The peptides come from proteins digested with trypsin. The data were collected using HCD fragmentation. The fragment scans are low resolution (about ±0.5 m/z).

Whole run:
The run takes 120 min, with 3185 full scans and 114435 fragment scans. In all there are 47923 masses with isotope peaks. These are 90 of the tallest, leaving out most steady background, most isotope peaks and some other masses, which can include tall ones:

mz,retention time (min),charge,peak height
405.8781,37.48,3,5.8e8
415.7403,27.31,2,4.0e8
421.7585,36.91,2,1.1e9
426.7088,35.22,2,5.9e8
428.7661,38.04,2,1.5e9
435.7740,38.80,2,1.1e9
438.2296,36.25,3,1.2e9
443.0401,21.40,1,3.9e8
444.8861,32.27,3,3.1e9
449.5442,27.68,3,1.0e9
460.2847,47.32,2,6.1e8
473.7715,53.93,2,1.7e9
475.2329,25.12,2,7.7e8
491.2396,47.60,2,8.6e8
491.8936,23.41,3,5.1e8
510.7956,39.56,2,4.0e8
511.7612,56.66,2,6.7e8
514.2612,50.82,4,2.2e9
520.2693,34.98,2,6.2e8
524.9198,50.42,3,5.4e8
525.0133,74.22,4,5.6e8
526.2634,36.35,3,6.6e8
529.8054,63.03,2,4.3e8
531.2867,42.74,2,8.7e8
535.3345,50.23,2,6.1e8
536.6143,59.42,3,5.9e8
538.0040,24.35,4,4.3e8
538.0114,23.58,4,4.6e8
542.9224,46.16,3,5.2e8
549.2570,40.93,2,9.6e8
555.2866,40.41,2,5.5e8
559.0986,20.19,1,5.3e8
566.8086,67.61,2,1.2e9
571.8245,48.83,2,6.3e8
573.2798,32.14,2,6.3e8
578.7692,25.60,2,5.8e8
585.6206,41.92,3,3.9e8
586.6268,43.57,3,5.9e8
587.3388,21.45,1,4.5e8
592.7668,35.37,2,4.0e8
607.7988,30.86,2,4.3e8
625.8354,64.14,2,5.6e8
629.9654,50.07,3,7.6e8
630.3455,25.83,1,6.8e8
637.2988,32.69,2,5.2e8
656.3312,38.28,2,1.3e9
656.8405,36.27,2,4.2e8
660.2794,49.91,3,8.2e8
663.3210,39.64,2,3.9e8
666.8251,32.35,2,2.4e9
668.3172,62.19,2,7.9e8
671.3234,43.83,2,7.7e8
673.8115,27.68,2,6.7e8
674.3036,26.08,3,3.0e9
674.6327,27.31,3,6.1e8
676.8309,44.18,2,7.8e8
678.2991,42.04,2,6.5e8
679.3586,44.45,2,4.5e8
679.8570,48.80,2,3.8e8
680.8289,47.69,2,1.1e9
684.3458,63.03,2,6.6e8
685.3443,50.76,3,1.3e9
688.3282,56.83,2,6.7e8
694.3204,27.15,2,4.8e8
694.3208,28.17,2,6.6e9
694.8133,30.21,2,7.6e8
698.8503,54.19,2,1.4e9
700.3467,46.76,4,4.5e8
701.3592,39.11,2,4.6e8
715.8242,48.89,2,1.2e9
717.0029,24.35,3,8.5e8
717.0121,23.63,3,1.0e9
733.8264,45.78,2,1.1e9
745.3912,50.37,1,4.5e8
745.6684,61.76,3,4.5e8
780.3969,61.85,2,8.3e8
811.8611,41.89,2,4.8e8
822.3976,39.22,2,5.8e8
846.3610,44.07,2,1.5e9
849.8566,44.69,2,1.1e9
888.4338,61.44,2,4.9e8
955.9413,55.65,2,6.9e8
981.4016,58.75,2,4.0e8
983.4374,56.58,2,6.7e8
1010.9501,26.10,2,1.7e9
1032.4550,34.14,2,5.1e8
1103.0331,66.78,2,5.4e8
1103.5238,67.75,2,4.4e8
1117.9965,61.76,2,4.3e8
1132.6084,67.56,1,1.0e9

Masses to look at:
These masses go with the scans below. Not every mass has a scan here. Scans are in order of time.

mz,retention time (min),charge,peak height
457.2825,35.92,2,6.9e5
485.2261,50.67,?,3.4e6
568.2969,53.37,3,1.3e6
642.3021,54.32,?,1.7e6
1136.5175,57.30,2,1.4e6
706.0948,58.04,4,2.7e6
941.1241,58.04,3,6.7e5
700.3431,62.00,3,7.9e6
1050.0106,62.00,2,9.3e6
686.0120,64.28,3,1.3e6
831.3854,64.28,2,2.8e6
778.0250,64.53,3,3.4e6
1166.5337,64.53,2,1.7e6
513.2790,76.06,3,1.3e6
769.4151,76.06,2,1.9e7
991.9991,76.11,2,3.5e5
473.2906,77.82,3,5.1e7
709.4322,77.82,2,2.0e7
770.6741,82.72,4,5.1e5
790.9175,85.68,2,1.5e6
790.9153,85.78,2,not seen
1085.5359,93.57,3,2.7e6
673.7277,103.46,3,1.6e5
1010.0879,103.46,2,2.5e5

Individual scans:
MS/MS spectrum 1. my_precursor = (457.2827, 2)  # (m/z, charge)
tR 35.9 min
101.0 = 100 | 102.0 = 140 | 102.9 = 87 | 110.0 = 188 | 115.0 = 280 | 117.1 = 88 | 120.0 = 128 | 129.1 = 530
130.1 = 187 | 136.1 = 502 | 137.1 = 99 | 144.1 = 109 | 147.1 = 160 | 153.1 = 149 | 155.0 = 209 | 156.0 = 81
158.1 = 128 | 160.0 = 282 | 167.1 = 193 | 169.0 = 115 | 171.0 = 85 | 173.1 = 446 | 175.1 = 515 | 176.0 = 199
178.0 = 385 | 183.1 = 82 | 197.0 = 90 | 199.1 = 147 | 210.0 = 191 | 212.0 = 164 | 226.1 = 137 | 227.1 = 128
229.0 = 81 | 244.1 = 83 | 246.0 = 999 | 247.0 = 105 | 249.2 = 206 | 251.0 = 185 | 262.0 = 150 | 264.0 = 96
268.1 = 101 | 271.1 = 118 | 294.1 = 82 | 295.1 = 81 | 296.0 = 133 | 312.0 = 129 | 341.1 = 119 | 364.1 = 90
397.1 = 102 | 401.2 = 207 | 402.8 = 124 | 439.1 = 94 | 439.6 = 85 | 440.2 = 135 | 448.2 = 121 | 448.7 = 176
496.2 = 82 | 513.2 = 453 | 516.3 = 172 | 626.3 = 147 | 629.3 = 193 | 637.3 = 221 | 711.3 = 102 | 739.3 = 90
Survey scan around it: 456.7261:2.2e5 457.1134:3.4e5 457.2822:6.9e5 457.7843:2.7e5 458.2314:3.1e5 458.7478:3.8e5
Best hit: QRIDLLR (99%)
Identified fragments: a1 101.0; y1-NH3 158.1; y1 175.1; b2-NH3 268.1; y3 401.2; parent-H2O^2+ 448.2; b4-NH3 496.2; b4 513.2; y4 516.3; b5 626.3; y5 629.3

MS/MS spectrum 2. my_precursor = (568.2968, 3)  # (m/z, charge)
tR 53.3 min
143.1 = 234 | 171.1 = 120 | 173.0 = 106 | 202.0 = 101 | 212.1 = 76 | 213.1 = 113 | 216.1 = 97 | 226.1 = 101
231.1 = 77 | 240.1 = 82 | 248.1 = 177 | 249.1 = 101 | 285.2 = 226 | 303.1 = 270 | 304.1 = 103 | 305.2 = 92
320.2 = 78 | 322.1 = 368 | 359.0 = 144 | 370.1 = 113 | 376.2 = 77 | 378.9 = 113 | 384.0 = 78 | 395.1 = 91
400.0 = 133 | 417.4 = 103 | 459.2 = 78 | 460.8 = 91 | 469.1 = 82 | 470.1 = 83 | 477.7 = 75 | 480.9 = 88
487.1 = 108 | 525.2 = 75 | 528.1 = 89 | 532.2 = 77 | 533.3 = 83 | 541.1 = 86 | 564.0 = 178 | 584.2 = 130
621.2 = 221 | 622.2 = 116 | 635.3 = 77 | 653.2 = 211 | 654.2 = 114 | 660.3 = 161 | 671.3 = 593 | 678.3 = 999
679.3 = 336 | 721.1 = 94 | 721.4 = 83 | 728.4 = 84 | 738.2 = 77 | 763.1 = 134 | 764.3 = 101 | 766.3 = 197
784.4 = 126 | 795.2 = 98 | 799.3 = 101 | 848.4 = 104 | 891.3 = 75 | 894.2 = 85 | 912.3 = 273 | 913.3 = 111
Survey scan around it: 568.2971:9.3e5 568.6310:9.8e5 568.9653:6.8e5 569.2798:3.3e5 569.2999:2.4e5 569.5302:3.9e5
Best hit: ALHFDSIAGLGGSTQTK (99%)
Identified fragments: y2-NH3 231.1; y2 248.1; b3 322.1; y3 376.2; y4-H2O 459.2; b5 584.2; y6 621.2; y6 isotope 622.2; b6-H2O 653.2; b6-H2O isotope 654.2; y7-H2O 660.3; b6 671.3; y7 678.3; y7 isotope 679.3; b15^2+ 728.4; b7-H2O 766.3; b7 784.4; y9 848.4; b9 912.3; b9 isotope 913.3

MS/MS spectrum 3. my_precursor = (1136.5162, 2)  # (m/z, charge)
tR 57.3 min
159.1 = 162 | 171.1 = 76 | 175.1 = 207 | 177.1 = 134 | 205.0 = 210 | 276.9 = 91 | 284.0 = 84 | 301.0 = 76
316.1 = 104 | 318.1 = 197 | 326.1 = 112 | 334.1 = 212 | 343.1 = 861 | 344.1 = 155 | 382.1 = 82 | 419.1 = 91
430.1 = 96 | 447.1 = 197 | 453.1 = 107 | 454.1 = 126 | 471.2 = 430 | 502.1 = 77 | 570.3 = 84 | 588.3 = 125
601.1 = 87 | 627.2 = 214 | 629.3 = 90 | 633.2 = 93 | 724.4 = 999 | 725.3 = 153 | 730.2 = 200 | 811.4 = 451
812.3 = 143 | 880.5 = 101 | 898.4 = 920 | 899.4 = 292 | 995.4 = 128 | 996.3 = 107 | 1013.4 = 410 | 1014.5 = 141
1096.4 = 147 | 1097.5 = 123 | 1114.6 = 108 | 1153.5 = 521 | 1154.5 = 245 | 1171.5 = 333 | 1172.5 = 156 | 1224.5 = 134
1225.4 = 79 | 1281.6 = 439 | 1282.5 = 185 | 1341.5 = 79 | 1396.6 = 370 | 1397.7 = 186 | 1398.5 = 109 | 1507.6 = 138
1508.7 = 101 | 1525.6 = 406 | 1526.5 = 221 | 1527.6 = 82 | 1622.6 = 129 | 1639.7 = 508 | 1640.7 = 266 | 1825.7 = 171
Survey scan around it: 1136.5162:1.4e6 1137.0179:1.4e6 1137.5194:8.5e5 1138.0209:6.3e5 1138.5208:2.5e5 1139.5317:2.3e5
Best hit: IGFEWNEDGAGTN[-17.0265]SSPGVQPAR (75%); else anything else (25%)
Identified fragments: imm. W 159.1; b2 171.1; y1 175.1; b3-NH3 301.0; b3 318.1; y3-NH3 326.1; y3 343.1; a4 419.1; b4 447.1; y4-NH3 454.1; y4 471.2; y5 570.3; y6 627.2; b5 633.2; y7 724.4; y7 isotope 725.3; b6-NH3 730.2; y8 811.4; y8 isotope 812.3; y9-H2O 880.5; y9 898.4; y9 isotope 899.4; y10 995.4; y11 1096.4; y11 isotope 1097.5; y12 1153.5; y12 isotope 1154.5; y13 1224.5; y13 isotope 1225.4; y14 1281.6; y14 isotope 1282.5; y15 1396.6; y15 isotope 1397.7; y16-H2O 1507.6; y16-H2O isotope 1508.7; y16 1525.6; y16 isotope 1526.5; y17-NH3 1622.6; y17 1639.7; y17 isotope 1640.7; y18 1825.7

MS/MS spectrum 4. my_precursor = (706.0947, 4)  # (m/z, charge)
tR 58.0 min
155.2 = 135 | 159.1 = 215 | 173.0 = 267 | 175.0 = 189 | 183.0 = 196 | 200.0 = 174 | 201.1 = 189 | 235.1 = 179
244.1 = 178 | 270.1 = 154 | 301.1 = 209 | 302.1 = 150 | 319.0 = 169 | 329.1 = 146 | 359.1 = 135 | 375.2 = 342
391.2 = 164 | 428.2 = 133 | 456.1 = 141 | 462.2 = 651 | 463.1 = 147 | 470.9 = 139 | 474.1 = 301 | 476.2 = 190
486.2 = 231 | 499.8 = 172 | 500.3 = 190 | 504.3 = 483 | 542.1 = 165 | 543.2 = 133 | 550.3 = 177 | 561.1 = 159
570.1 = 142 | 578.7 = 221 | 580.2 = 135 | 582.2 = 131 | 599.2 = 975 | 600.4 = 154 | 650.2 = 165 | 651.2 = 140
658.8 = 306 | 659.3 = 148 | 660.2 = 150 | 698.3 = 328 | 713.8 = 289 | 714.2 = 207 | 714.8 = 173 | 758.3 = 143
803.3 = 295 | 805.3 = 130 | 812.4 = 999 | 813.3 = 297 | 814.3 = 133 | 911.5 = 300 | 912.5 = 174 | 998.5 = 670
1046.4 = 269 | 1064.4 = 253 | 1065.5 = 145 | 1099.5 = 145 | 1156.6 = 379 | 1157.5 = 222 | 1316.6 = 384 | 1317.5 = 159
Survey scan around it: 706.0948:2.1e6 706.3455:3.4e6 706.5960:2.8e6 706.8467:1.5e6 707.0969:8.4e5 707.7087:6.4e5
Best hit: FDKLPGFGDSIEAQC[+57.0215]GTSVNVHSSLR (99%)
Identified fragments: y1 175.0; a2 235.1; y2-H2O 270.1; b5^2+ 301.1; y3 375.2; b3 391.2; y4 462.2; y4 isotope 463.1; b4-H2O 486.2; y9^2+ 499.8; b4 504.3; y10^2+ 550.3; y5 599.2; y12^2+ 658.8; y6 698.3; y14^2+ 758.3; b7 805.3; y7 812.4; y7 isotope 813.3; y8 911.5; y9 998.5; b10-H2O 1046.4; b10 1064.4; b10 isotope 1065.5; y10 1099.5; y11 1156.6; y11 isotope 1157.5; y12 1316.6; y12 isotope 1317.5

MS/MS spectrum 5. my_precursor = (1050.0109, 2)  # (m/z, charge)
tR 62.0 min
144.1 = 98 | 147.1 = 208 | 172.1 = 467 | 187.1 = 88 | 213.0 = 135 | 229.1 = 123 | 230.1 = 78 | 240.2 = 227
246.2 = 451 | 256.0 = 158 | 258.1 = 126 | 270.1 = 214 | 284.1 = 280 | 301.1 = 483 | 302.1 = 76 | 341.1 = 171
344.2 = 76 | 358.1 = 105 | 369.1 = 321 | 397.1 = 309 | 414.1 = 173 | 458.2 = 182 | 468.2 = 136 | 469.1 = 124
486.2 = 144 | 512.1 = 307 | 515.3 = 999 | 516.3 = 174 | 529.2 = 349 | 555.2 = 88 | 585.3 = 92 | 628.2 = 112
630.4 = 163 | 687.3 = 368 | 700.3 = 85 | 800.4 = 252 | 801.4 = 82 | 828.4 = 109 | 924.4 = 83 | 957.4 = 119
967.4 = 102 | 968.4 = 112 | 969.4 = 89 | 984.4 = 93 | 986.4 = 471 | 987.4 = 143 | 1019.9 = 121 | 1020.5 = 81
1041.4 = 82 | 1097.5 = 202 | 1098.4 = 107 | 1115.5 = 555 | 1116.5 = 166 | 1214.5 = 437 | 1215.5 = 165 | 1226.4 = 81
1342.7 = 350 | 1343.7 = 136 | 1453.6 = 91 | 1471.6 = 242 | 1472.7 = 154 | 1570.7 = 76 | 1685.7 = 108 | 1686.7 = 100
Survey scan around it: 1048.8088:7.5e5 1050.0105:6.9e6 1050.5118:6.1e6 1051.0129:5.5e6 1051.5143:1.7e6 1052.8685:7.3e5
Best hit: [+43.0058]-QELDVEKVEGELGDGPDVK (80%); else anything else (20%)
Identified fragments: a1 144.1; y1 147.1; b1 172.1; y2-NH3 229.1; y2 246.2; b2-NH3 284.1; b2 301.1; y3-NH3 344.2; b3-NH3 397.1; b3 414.1; y4 458.2; b4-NH3 512.1; y5 515.3; y5 isotope 516.3; b4 529.2; b5 628.2; y6 630.4; y7 687.3; y8 800.4; y8 isotope 801.4; b8-NH3 967.4; y10-H2O 968.4; b8 984.4; y10 986.4; y10 isotope 987.4; y11-H2O 1097.5; y11 1115.5; y11 isotope 1116.5; y12 1214.5; y12 isotope 1215.5; y13 1342.7; y13 isotope 1343.7; y14 1471.6; y14 isotope 1472.7; y15 1570.7; y16 1685.7; y16 isotope 1686.7

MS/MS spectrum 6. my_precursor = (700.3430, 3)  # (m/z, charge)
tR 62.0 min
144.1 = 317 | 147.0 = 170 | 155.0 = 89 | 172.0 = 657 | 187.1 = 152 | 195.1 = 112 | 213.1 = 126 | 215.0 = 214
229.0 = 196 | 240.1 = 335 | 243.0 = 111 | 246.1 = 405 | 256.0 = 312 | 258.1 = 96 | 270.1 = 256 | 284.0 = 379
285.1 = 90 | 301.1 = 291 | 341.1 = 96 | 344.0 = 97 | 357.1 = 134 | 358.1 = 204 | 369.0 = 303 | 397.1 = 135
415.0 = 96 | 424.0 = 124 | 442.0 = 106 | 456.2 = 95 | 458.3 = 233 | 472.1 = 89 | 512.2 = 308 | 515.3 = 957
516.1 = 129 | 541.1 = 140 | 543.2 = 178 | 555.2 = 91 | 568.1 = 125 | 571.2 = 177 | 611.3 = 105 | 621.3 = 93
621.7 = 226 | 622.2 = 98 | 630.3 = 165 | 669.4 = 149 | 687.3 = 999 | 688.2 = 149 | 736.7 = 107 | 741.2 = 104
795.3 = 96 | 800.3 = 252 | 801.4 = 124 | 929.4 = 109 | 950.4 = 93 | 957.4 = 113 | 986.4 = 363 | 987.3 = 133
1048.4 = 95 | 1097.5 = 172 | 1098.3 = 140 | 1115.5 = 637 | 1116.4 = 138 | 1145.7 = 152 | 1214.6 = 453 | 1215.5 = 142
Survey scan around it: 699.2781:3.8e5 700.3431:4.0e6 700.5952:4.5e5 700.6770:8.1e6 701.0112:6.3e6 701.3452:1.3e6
Best hit: [+43.0058]-QELDVEKVEGELGDGPDVK (75%); else anything else (25%)
Identified fragments: a1 144.1; y1 147.0; b1 172.0; y2 246.1; y5^2+ 258.1; b2-NH3 284.0; b2 301.1; b3-NH3 397.1; y9-H2O^2+ 456.2; y4 458.3; b4-NH3 512.2; y5 515.3; y5 isotope 516.1; b5-NH3 611.3; y6 630.3; y7 687.3; y7 isotope 688.2; y8 800.3; y8 isotope 801.4; y9 929.4; y10 986.4; y10 isotope 987.3; y11-H2O 1097.5; y11-H2O isotope 1098.3; y11 1115.5; y11 isotope 1116.4; y12 1214.6; y12 isotope 1215.5

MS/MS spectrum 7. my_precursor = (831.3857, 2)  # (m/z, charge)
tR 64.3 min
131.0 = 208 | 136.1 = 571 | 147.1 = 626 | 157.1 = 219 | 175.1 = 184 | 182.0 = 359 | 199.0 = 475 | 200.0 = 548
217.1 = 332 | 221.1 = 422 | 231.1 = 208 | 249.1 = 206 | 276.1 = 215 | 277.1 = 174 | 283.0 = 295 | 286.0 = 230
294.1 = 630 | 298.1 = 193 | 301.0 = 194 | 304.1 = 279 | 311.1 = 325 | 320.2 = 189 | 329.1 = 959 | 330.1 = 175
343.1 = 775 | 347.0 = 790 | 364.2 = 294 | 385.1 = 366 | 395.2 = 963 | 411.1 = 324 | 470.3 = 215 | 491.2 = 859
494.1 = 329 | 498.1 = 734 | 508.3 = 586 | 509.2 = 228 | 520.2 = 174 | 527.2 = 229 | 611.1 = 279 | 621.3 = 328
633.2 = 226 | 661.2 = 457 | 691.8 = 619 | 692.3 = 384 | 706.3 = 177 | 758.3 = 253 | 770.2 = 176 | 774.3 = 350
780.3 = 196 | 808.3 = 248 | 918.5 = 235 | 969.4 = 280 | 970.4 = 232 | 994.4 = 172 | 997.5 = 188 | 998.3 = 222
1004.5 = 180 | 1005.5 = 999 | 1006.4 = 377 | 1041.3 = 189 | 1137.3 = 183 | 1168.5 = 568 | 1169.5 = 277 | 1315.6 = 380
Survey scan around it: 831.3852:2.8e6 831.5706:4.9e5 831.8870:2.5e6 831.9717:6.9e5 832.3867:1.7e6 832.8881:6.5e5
Best hit: [+43.0058]-SSEFYSC[+57.0215]HLITFK (80%); else anything else (20%)
Identified fragments: b1 131.0; imm. Y 136.1; y1 147.1; b2-H2O 200.0; y2-H2O 276.1; y2 294.1; b3-H2O 329.1; b3 347.0; y3 395.2; b4 494.1; y4 508.3; y4 isotope 509.2; y5 621.3; y6 758.3; y7 918.5; y8 1005.5; y8 isotope 1006.4; b8 1041.3; y9 1168.5; y9 isotope 1169.5; y10 1315.6

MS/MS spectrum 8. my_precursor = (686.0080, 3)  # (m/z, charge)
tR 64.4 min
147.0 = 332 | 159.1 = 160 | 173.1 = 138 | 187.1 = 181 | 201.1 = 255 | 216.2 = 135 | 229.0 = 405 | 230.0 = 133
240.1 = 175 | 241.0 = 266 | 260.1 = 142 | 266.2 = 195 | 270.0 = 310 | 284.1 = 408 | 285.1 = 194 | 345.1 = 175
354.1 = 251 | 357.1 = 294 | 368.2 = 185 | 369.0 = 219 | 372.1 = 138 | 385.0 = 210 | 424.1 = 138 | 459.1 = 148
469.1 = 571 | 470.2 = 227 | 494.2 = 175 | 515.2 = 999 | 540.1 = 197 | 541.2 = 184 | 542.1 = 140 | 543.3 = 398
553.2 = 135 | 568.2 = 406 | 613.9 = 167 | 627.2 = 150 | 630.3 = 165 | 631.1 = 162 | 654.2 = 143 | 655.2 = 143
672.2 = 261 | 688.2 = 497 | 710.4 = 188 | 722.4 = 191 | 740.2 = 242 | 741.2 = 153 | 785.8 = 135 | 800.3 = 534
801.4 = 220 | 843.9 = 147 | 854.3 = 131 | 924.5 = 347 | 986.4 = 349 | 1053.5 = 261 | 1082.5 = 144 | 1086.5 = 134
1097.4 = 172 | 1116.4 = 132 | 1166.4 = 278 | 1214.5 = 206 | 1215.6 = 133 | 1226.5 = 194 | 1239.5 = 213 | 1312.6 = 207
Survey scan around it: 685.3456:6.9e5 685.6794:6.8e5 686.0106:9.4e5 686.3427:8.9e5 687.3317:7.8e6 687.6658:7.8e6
Best hit: QELDVEKVEGELGDGPDVK (99%)
Identified fragments: y1 147.0; b2-H2O 240.1; b2-NH3 241.0; b3-NH3 354.1; b4-NH3 469.1; b4-NH3 isotope 470.2; y10^2+ 494.2; y5 515.2; b5-NH3 568.2; y6 630.3; y13^2+ 672.2; y15^2+ 785.8; y8 800.3; y8 isotope 801.4; y16^2+ 843.9; b8-NH3 924.5; y10 986.4; y12 1214.5; y12 isotope 1215.6

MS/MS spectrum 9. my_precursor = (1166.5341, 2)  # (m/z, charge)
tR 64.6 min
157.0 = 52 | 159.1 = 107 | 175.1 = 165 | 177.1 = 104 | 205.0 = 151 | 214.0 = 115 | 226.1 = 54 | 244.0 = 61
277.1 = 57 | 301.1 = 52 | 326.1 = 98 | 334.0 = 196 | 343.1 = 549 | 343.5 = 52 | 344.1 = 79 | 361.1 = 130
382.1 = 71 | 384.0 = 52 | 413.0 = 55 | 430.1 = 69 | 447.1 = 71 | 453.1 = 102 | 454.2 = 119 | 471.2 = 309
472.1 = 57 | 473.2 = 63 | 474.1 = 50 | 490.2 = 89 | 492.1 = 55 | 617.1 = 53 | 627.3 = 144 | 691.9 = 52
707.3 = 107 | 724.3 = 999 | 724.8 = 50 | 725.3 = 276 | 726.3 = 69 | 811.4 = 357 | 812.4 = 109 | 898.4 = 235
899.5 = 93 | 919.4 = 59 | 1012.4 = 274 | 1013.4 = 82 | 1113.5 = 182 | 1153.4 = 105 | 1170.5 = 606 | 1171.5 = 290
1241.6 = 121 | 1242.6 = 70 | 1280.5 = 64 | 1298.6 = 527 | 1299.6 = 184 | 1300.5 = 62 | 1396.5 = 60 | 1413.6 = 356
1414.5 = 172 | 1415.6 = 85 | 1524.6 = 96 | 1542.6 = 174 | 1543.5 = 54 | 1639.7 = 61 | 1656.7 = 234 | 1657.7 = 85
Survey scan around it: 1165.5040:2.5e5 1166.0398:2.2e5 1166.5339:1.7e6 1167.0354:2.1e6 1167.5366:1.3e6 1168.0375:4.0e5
Best hit: [+43.0058]-IGFEWNEDGAGTNSSPGVQPAR (65%); else anything else (35%)
Identified fragments: imm. W 159.1; y1 175.1; b2 214.0; y3-NH3 326.1; y3 343.1; b3 361.1; y4-H2O 453.1; y4-NH3 454.2; y4 471.2; b4-NH3 473.2; b4 490.2; y6 627.3; y7-NH3 or y15^2+ 707.3; y7 724.3; y8 811.4; y8 isotope 812.4; y9 898.4; y9 isotope 899.5; b7 919.4; y10 1012.4; y10 isotope 1013.4; y11 1113.5; y12-NH3 1153.4; y12 1170.5; y12 isotope 1171.5; y13 1241.6; y13 isotope 1242.6; y14-H2O 1280.5; y14 1298.6; y14 isotope 1299.6; y15-NH3 1396.5; y15 1413.6; y15 isotope 1414.5; y16-H2O 1524.6; y16 1542.6; y16 isotope 1543.5; y17-NH3 1639.7; y17 1656.7; y17 isotope 1657.7

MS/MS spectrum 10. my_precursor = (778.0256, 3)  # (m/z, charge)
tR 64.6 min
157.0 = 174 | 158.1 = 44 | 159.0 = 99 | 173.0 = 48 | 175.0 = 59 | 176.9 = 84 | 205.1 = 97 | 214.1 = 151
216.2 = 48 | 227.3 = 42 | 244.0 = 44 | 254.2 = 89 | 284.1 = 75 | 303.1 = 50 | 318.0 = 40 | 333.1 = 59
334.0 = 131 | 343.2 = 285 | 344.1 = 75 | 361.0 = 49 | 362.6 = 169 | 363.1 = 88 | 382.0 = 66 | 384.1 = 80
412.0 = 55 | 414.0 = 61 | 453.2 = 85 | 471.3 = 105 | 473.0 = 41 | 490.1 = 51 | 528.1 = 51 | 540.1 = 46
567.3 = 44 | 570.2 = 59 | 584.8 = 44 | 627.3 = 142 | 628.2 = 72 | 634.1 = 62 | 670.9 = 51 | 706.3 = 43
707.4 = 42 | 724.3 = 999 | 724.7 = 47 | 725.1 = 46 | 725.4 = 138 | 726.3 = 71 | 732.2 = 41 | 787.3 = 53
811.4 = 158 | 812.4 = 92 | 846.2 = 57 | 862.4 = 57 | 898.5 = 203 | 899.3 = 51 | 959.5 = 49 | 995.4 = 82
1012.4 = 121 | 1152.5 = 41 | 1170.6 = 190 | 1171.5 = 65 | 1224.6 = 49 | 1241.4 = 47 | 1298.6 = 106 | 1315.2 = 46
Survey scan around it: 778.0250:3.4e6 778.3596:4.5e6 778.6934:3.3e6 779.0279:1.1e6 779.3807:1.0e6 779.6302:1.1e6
Best hit: [+43.0058]-IGFEWNEDGAGTNSSPGVQPAR (85%); else anything else (15%)
Identified fragments: b1 157.0; imm. W 159.0; y1 175.0; b2 214.1; a3 333.1; y3 343.2; b3 361.0; y7^2+ 362.6; y4-H2O 453.2; y4 471.3; b4 490.1; y5 570.2; y6 627.3; y6 isotope 628.2; y7 724.3; y8 811.4; y8 isotope 812.4; y9 898.5; y9 isotope 899.3; b19^2+ or y10-NH3 995.4; y10 1012.4; y12 1170.6; y12 isotope 1171.5; y13-NH3 1224.6; y13 1241.4; y14 1298.6

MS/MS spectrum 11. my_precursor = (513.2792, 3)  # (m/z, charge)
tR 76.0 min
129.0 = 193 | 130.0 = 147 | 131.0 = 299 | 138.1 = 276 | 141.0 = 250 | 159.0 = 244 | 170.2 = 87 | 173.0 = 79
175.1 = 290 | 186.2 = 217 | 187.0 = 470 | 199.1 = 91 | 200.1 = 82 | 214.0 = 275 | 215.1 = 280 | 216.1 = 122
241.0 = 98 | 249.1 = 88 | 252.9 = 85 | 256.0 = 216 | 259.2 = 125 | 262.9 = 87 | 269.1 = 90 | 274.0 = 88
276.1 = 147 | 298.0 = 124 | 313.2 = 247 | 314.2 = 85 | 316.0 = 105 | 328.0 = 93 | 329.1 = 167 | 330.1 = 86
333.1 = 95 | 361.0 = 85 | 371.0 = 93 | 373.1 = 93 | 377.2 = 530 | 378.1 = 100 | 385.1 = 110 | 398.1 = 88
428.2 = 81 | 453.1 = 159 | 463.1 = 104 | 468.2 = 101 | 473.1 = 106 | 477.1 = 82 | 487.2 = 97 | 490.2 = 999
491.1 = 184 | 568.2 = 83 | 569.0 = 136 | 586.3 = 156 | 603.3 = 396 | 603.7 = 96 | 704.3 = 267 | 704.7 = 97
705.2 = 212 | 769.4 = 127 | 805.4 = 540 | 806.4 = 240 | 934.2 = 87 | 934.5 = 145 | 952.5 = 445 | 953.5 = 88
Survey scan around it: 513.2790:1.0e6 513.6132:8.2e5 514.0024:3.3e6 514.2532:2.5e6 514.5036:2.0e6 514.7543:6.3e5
Best hit: GTDVNVFTTILTTR (99%)
Identified fragments: a2 131.0; b2-H2O 141.0; b2 159.0; y1 175.1; b4^2+ 187.0; b3 274.0; y2 276.1; b4 373.1; y3 377.2; y3 isotope 378.1; b5 487.2; y4 490.2; y4 isotope 491.1; b6-H2O 568.2; b6 or y5-NH3 586.3; y5 603.3; y6 704.3; y7 805.4; y7 isotope 806.4; y8 952.5; y8 isotope 953.5

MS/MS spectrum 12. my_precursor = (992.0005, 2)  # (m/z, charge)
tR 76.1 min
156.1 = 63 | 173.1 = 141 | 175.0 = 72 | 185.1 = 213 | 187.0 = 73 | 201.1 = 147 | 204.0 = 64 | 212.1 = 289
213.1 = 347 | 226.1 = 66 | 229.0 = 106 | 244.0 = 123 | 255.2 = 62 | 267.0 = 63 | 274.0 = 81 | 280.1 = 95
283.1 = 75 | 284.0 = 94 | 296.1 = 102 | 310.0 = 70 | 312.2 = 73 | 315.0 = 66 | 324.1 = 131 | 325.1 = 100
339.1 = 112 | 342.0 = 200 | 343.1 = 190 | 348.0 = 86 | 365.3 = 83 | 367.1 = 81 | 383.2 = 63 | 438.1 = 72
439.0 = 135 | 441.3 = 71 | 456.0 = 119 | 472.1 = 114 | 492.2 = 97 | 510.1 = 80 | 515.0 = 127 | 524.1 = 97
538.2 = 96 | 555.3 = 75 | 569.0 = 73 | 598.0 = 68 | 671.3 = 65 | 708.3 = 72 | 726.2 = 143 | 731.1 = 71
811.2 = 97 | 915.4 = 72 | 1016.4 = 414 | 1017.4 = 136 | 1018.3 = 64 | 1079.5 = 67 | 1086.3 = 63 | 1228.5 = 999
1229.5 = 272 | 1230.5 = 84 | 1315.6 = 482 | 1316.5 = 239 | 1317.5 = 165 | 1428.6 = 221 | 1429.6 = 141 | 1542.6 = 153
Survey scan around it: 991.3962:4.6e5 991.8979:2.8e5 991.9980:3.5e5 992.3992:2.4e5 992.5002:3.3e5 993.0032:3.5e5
Best hit: VLVENLSPDTMYEFAVR (99%)
Identified fragments: y1 175.0; a2 185.1; b2 213.1; b3 312.2; b4 441.3; y4 492.2; b5-NH3 538.2; b5 555.3; y7 915.4; y8 1016.4; y8 isotope 1017.4; y10 1228.5; y10 isotope 1229.5; y11 1315.6; y11 isotope 1316.5; y12 1428.6; y12 isotope 1429.6; y13 1542.6

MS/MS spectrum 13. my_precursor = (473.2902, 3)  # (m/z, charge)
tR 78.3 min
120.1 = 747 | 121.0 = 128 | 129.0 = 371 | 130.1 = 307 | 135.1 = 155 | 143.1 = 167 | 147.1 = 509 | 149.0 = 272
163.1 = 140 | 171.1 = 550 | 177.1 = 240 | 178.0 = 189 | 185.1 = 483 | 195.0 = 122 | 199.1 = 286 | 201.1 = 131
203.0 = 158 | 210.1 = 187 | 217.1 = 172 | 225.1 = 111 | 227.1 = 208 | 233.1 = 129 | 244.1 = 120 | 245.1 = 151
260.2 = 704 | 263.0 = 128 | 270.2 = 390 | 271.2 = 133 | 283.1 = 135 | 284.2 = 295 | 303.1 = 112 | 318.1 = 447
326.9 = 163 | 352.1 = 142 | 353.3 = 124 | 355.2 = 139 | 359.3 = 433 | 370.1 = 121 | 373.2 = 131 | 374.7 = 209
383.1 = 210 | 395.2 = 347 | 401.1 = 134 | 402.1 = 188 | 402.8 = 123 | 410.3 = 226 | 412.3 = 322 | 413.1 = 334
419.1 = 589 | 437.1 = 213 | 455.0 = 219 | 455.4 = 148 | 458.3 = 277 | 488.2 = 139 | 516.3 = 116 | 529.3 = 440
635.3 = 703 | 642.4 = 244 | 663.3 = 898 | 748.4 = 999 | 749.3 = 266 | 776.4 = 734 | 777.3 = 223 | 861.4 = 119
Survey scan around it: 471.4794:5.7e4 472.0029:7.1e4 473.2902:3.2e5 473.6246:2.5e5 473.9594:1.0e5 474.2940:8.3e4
Best hit: FDRPFLIAVVLK (99%)
Identified fragments: imm. F 120.1; y1-H2O 129.0; y1 147.1; b3^2+ 210.1; b2-H2O 245.1; y2 260.2; b2 263.0; y3 359.3; b3-H2O 401.1; b3 419.1; y4 458.3; b4 516.3; y5 529.3; y6 642.4; b5 663.3; b6 776.4; b6 isotope 777.3

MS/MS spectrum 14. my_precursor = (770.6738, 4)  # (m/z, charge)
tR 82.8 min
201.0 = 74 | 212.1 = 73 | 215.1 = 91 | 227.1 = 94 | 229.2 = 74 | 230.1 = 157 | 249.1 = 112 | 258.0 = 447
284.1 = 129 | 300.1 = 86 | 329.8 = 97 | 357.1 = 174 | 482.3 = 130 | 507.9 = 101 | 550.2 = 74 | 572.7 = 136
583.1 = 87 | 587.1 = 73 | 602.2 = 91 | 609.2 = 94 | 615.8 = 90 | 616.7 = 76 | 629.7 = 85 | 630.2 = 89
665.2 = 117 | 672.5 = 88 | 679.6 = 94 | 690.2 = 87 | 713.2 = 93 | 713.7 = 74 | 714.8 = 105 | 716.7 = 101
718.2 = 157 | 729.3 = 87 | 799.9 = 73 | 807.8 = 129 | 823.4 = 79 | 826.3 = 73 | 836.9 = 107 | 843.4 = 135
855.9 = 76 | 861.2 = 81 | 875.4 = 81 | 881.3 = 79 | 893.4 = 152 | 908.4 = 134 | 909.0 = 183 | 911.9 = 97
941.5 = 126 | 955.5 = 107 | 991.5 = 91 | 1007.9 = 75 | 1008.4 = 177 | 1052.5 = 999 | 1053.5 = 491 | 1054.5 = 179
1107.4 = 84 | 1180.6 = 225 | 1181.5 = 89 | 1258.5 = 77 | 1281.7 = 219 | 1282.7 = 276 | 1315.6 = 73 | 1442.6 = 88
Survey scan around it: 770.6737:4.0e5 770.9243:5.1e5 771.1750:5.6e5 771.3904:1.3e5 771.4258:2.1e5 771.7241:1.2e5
Best hit: not identified

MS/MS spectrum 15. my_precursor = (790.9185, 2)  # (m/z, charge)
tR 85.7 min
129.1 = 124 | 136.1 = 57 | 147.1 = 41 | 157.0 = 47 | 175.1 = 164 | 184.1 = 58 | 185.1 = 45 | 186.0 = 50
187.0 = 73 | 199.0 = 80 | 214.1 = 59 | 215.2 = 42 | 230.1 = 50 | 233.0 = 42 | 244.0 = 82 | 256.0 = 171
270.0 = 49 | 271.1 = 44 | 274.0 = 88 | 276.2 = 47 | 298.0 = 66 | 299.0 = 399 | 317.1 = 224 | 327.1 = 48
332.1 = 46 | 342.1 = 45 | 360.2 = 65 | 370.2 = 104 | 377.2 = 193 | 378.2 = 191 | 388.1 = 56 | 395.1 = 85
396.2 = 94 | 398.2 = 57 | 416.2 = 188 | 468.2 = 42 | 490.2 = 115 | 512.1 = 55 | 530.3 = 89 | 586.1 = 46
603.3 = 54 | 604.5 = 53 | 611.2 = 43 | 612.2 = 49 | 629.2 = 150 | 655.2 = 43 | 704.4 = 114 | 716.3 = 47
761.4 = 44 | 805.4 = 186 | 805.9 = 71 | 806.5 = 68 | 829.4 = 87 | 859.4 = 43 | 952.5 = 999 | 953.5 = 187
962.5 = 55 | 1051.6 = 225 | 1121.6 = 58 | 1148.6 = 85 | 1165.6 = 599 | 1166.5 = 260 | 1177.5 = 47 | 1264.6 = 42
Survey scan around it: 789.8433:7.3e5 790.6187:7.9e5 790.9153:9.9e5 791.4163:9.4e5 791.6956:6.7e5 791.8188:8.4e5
Relative to scan 11, the neutral mass is about 43.01 Da heavier. Shared peaks include that scan's y1, y2, y3, y4, y5, y6, y7 and y8. Shifted by that mass: that scan's b3 to 317.1, b4 to 416.2, b5 to 530.3.
Best hit: [+43.0058]-GTDVNVFTTILTTR (65%); else anything else (35%)
Identified fragments: y1-H2O 157.0; y1 175.1; b2-H2O 184.1; y2 276.2; b3-H2O 299.0; b3 317.1; y3-NH3 360.2; y3 377.2; a4 388.1; b4-H2O 398.2; b4 416.2; y4 490.2; b5-H2O 512.1; b5 530.3; y5 603.3; b6-H2O 611.2; b6-NH3 612.2; b6 629.2; y6 704.4; y7 805.4; b8-H2O 859.4; y8 952.5; y8 isotope 953.5; y9 1051.6; y10-NH3 1148.6; y10 1165.6; y10 isotope 1166.5

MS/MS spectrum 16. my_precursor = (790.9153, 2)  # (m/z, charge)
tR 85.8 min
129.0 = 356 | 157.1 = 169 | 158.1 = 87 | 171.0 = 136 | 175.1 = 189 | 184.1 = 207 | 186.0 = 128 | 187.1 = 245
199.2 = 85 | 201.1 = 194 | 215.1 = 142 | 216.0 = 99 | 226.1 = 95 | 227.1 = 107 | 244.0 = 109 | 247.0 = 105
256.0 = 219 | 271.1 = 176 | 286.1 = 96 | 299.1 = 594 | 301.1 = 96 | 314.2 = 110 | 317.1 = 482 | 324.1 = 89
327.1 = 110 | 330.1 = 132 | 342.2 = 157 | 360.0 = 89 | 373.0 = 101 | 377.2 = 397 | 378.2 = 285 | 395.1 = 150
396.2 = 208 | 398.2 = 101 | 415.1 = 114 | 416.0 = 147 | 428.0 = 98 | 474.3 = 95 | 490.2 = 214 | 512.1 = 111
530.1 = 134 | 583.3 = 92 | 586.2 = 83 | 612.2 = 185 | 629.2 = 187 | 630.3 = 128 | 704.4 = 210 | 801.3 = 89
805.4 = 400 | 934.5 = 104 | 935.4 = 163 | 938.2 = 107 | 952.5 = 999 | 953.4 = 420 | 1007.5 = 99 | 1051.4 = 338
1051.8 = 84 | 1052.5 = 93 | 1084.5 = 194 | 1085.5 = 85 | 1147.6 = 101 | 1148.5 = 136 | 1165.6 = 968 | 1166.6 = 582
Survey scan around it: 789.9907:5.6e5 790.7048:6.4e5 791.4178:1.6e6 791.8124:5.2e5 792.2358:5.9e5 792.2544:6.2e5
Compared with scan 11, the neutral mass is about 43.00 Da heavier. Recurring here: that scan's y1, y3, y4, y6, y7 and y8. Shifted by that mass: that scan's b3 to 317.1, b4 to 416.0, b5 to 530.1.
Best hit: [+43.0058]-GTDVNVFTTILTTR (75%); else anything else (25%)
Identified fragments: y1-H2O 157.1; y1 175.1; b2-H2O 184.1; b3-H2O 299.1; b3 317.1; y3 377.2; b4-H2O 398.2; b4 416.0; y4 490.2; b5-H2O 512.1; b5 530.1; y10^2+ 583.3; b6-NH3 612.2; b6 629.2; y6 704.4; y7 805.4; y8-H2O 934.5; y8 952.5; y8 isotope 953.4; y9 1051.4; y10-H2O 1147.6; y10 1165.6; y10 isotope 1166.6

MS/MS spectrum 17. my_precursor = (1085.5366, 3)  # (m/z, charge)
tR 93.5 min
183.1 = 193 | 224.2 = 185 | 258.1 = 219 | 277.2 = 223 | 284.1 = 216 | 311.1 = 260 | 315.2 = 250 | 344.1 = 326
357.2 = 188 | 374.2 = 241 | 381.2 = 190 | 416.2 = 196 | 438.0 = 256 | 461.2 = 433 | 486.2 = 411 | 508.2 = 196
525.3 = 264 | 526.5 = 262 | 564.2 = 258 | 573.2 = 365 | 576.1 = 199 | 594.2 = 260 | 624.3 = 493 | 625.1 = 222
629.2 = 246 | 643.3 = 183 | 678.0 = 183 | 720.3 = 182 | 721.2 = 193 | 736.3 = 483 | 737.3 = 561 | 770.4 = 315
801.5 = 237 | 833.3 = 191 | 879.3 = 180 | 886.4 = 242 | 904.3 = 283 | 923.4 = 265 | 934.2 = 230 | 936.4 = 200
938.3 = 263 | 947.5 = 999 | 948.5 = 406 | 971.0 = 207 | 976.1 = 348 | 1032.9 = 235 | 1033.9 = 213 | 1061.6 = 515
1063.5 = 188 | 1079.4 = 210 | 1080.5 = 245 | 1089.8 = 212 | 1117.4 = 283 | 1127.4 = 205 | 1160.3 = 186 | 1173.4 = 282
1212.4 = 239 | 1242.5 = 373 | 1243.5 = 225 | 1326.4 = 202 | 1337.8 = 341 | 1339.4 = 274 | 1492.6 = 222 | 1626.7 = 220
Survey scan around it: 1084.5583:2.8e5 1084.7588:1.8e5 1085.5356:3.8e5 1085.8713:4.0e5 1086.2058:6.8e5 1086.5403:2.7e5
Best hit: LDKESYPVFYLFQDGDFENPILYSGAVK (99%)
Identified fragments: b3 357.2; y4 374.2; y5 461.2; b4 486.2; b5 573.2; y6 624.3; y6 isotope 625.1; y7-NH3 720.3; b6 736.3; y7 737.3; b7 833.3; y9 947.5; y9 isotope 948.5; b17^2+ 1032.9; y10 1061.6; b10 1242.5; b10 isotope 1243.5; y12 1337.8

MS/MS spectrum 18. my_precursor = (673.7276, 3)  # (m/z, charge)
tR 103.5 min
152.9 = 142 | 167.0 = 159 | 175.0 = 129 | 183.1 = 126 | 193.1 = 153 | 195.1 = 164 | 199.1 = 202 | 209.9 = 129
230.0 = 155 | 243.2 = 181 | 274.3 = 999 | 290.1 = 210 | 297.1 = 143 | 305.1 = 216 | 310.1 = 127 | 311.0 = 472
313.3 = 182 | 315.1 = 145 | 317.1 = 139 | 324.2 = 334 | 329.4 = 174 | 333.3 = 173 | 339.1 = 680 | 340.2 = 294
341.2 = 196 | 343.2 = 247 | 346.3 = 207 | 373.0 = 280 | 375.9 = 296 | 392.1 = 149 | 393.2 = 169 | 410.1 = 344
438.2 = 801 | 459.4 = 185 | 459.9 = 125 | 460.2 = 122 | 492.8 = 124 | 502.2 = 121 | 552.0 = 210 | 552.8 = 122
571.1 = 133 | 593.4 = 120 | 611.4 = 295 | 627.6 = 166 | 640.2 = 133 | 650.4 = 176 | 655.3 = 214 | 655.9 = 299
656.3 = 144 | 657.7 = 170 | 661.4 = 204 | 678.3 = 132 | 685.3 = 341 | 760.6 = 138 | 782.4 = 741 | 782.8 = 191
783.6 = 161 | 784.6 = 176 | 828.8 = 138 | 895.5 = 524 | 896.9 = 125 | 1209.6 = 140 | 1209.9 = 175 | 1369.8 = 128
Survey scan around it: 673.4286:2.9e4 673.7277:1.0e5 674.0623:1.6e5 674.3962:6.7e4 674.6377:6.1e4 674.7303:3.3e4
Best hit: [-17.0265]-QNLVLVC[+57.0215]SQVLPLLLQAK (99%)
Identified fragments: a3 311.0; b3 339.1; y6^2+ 343.2; y3 346.3; b4 438.2; y4 459.4; b6 650.4; y6 or y12^2+ 685.3; y7 782.4; y8 895.5; y11 1209.6; y12 1369.8

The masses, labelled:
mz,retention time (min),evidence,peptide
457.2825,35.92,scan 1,QRIDLLR
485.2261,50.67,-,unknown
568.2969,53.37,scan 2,ALHFDSIAGLGGSTQTK
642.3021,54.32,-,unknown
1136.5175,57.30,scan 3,IGFEWNEDGAGTN[-17.0265]SSPGVQPAR (uncertain)
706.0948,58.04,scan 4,FDKLPGFGDSIEAQC[+57.0215]GTSVNVHSSLR
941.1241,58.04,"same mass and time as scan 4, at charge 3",FDKLPGFGDSIEAQC[+57.0215]GTSVNVHSSLR
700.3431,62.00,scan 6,[+43.0058]-QELDVEKVEGELGDGPDVK (uncertain)
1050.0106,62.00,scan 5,[+43.0058]-QELDVEKVEGELGDGPDVK (uncertain)
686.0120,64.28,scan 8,QELDVEKVEGELGDGPDVK
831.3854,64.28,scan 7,[+43.0058]-SSEFYSC[+57.0215]HLITFK (uncertain)
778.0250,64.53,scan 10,[+43.0058]-IGFEWNEDGAGTNSSPGVQPAR
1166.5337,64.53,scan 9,[+43.0058]-IGFEWNEDGAGTNSSPGVQPAR (uncertain)
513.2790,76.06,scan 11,GTDVNVFTTILTTR
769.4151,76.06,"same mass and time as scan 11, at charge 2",GTDVNVFTTILTTR
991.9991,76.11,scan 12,VLVENLSPDTMYEFAVR
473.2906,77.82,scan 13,FDRPFLIAVVLK
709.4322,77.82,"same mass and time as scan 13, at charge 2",FDRPFLIAVVLK
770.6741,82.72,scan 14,unknown
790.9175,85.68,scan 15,[+43.0058]-GTDVNVFTTILTTR (uncertain)
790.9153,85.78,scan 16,[+43.0058]-GTDVNVFTTILTTR (uncertain)
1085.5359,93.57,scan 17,LDKESYPVFYLFQDGDFENPILYSGAVK
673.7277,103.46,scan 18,[-17.0265]-QNLVLVC[+57.0215]SQVLPLLLQAK
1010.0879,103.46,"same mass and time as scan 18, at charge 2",[-17.0265]-QNLVLVC[+57.0215]SQVLPLLLQAK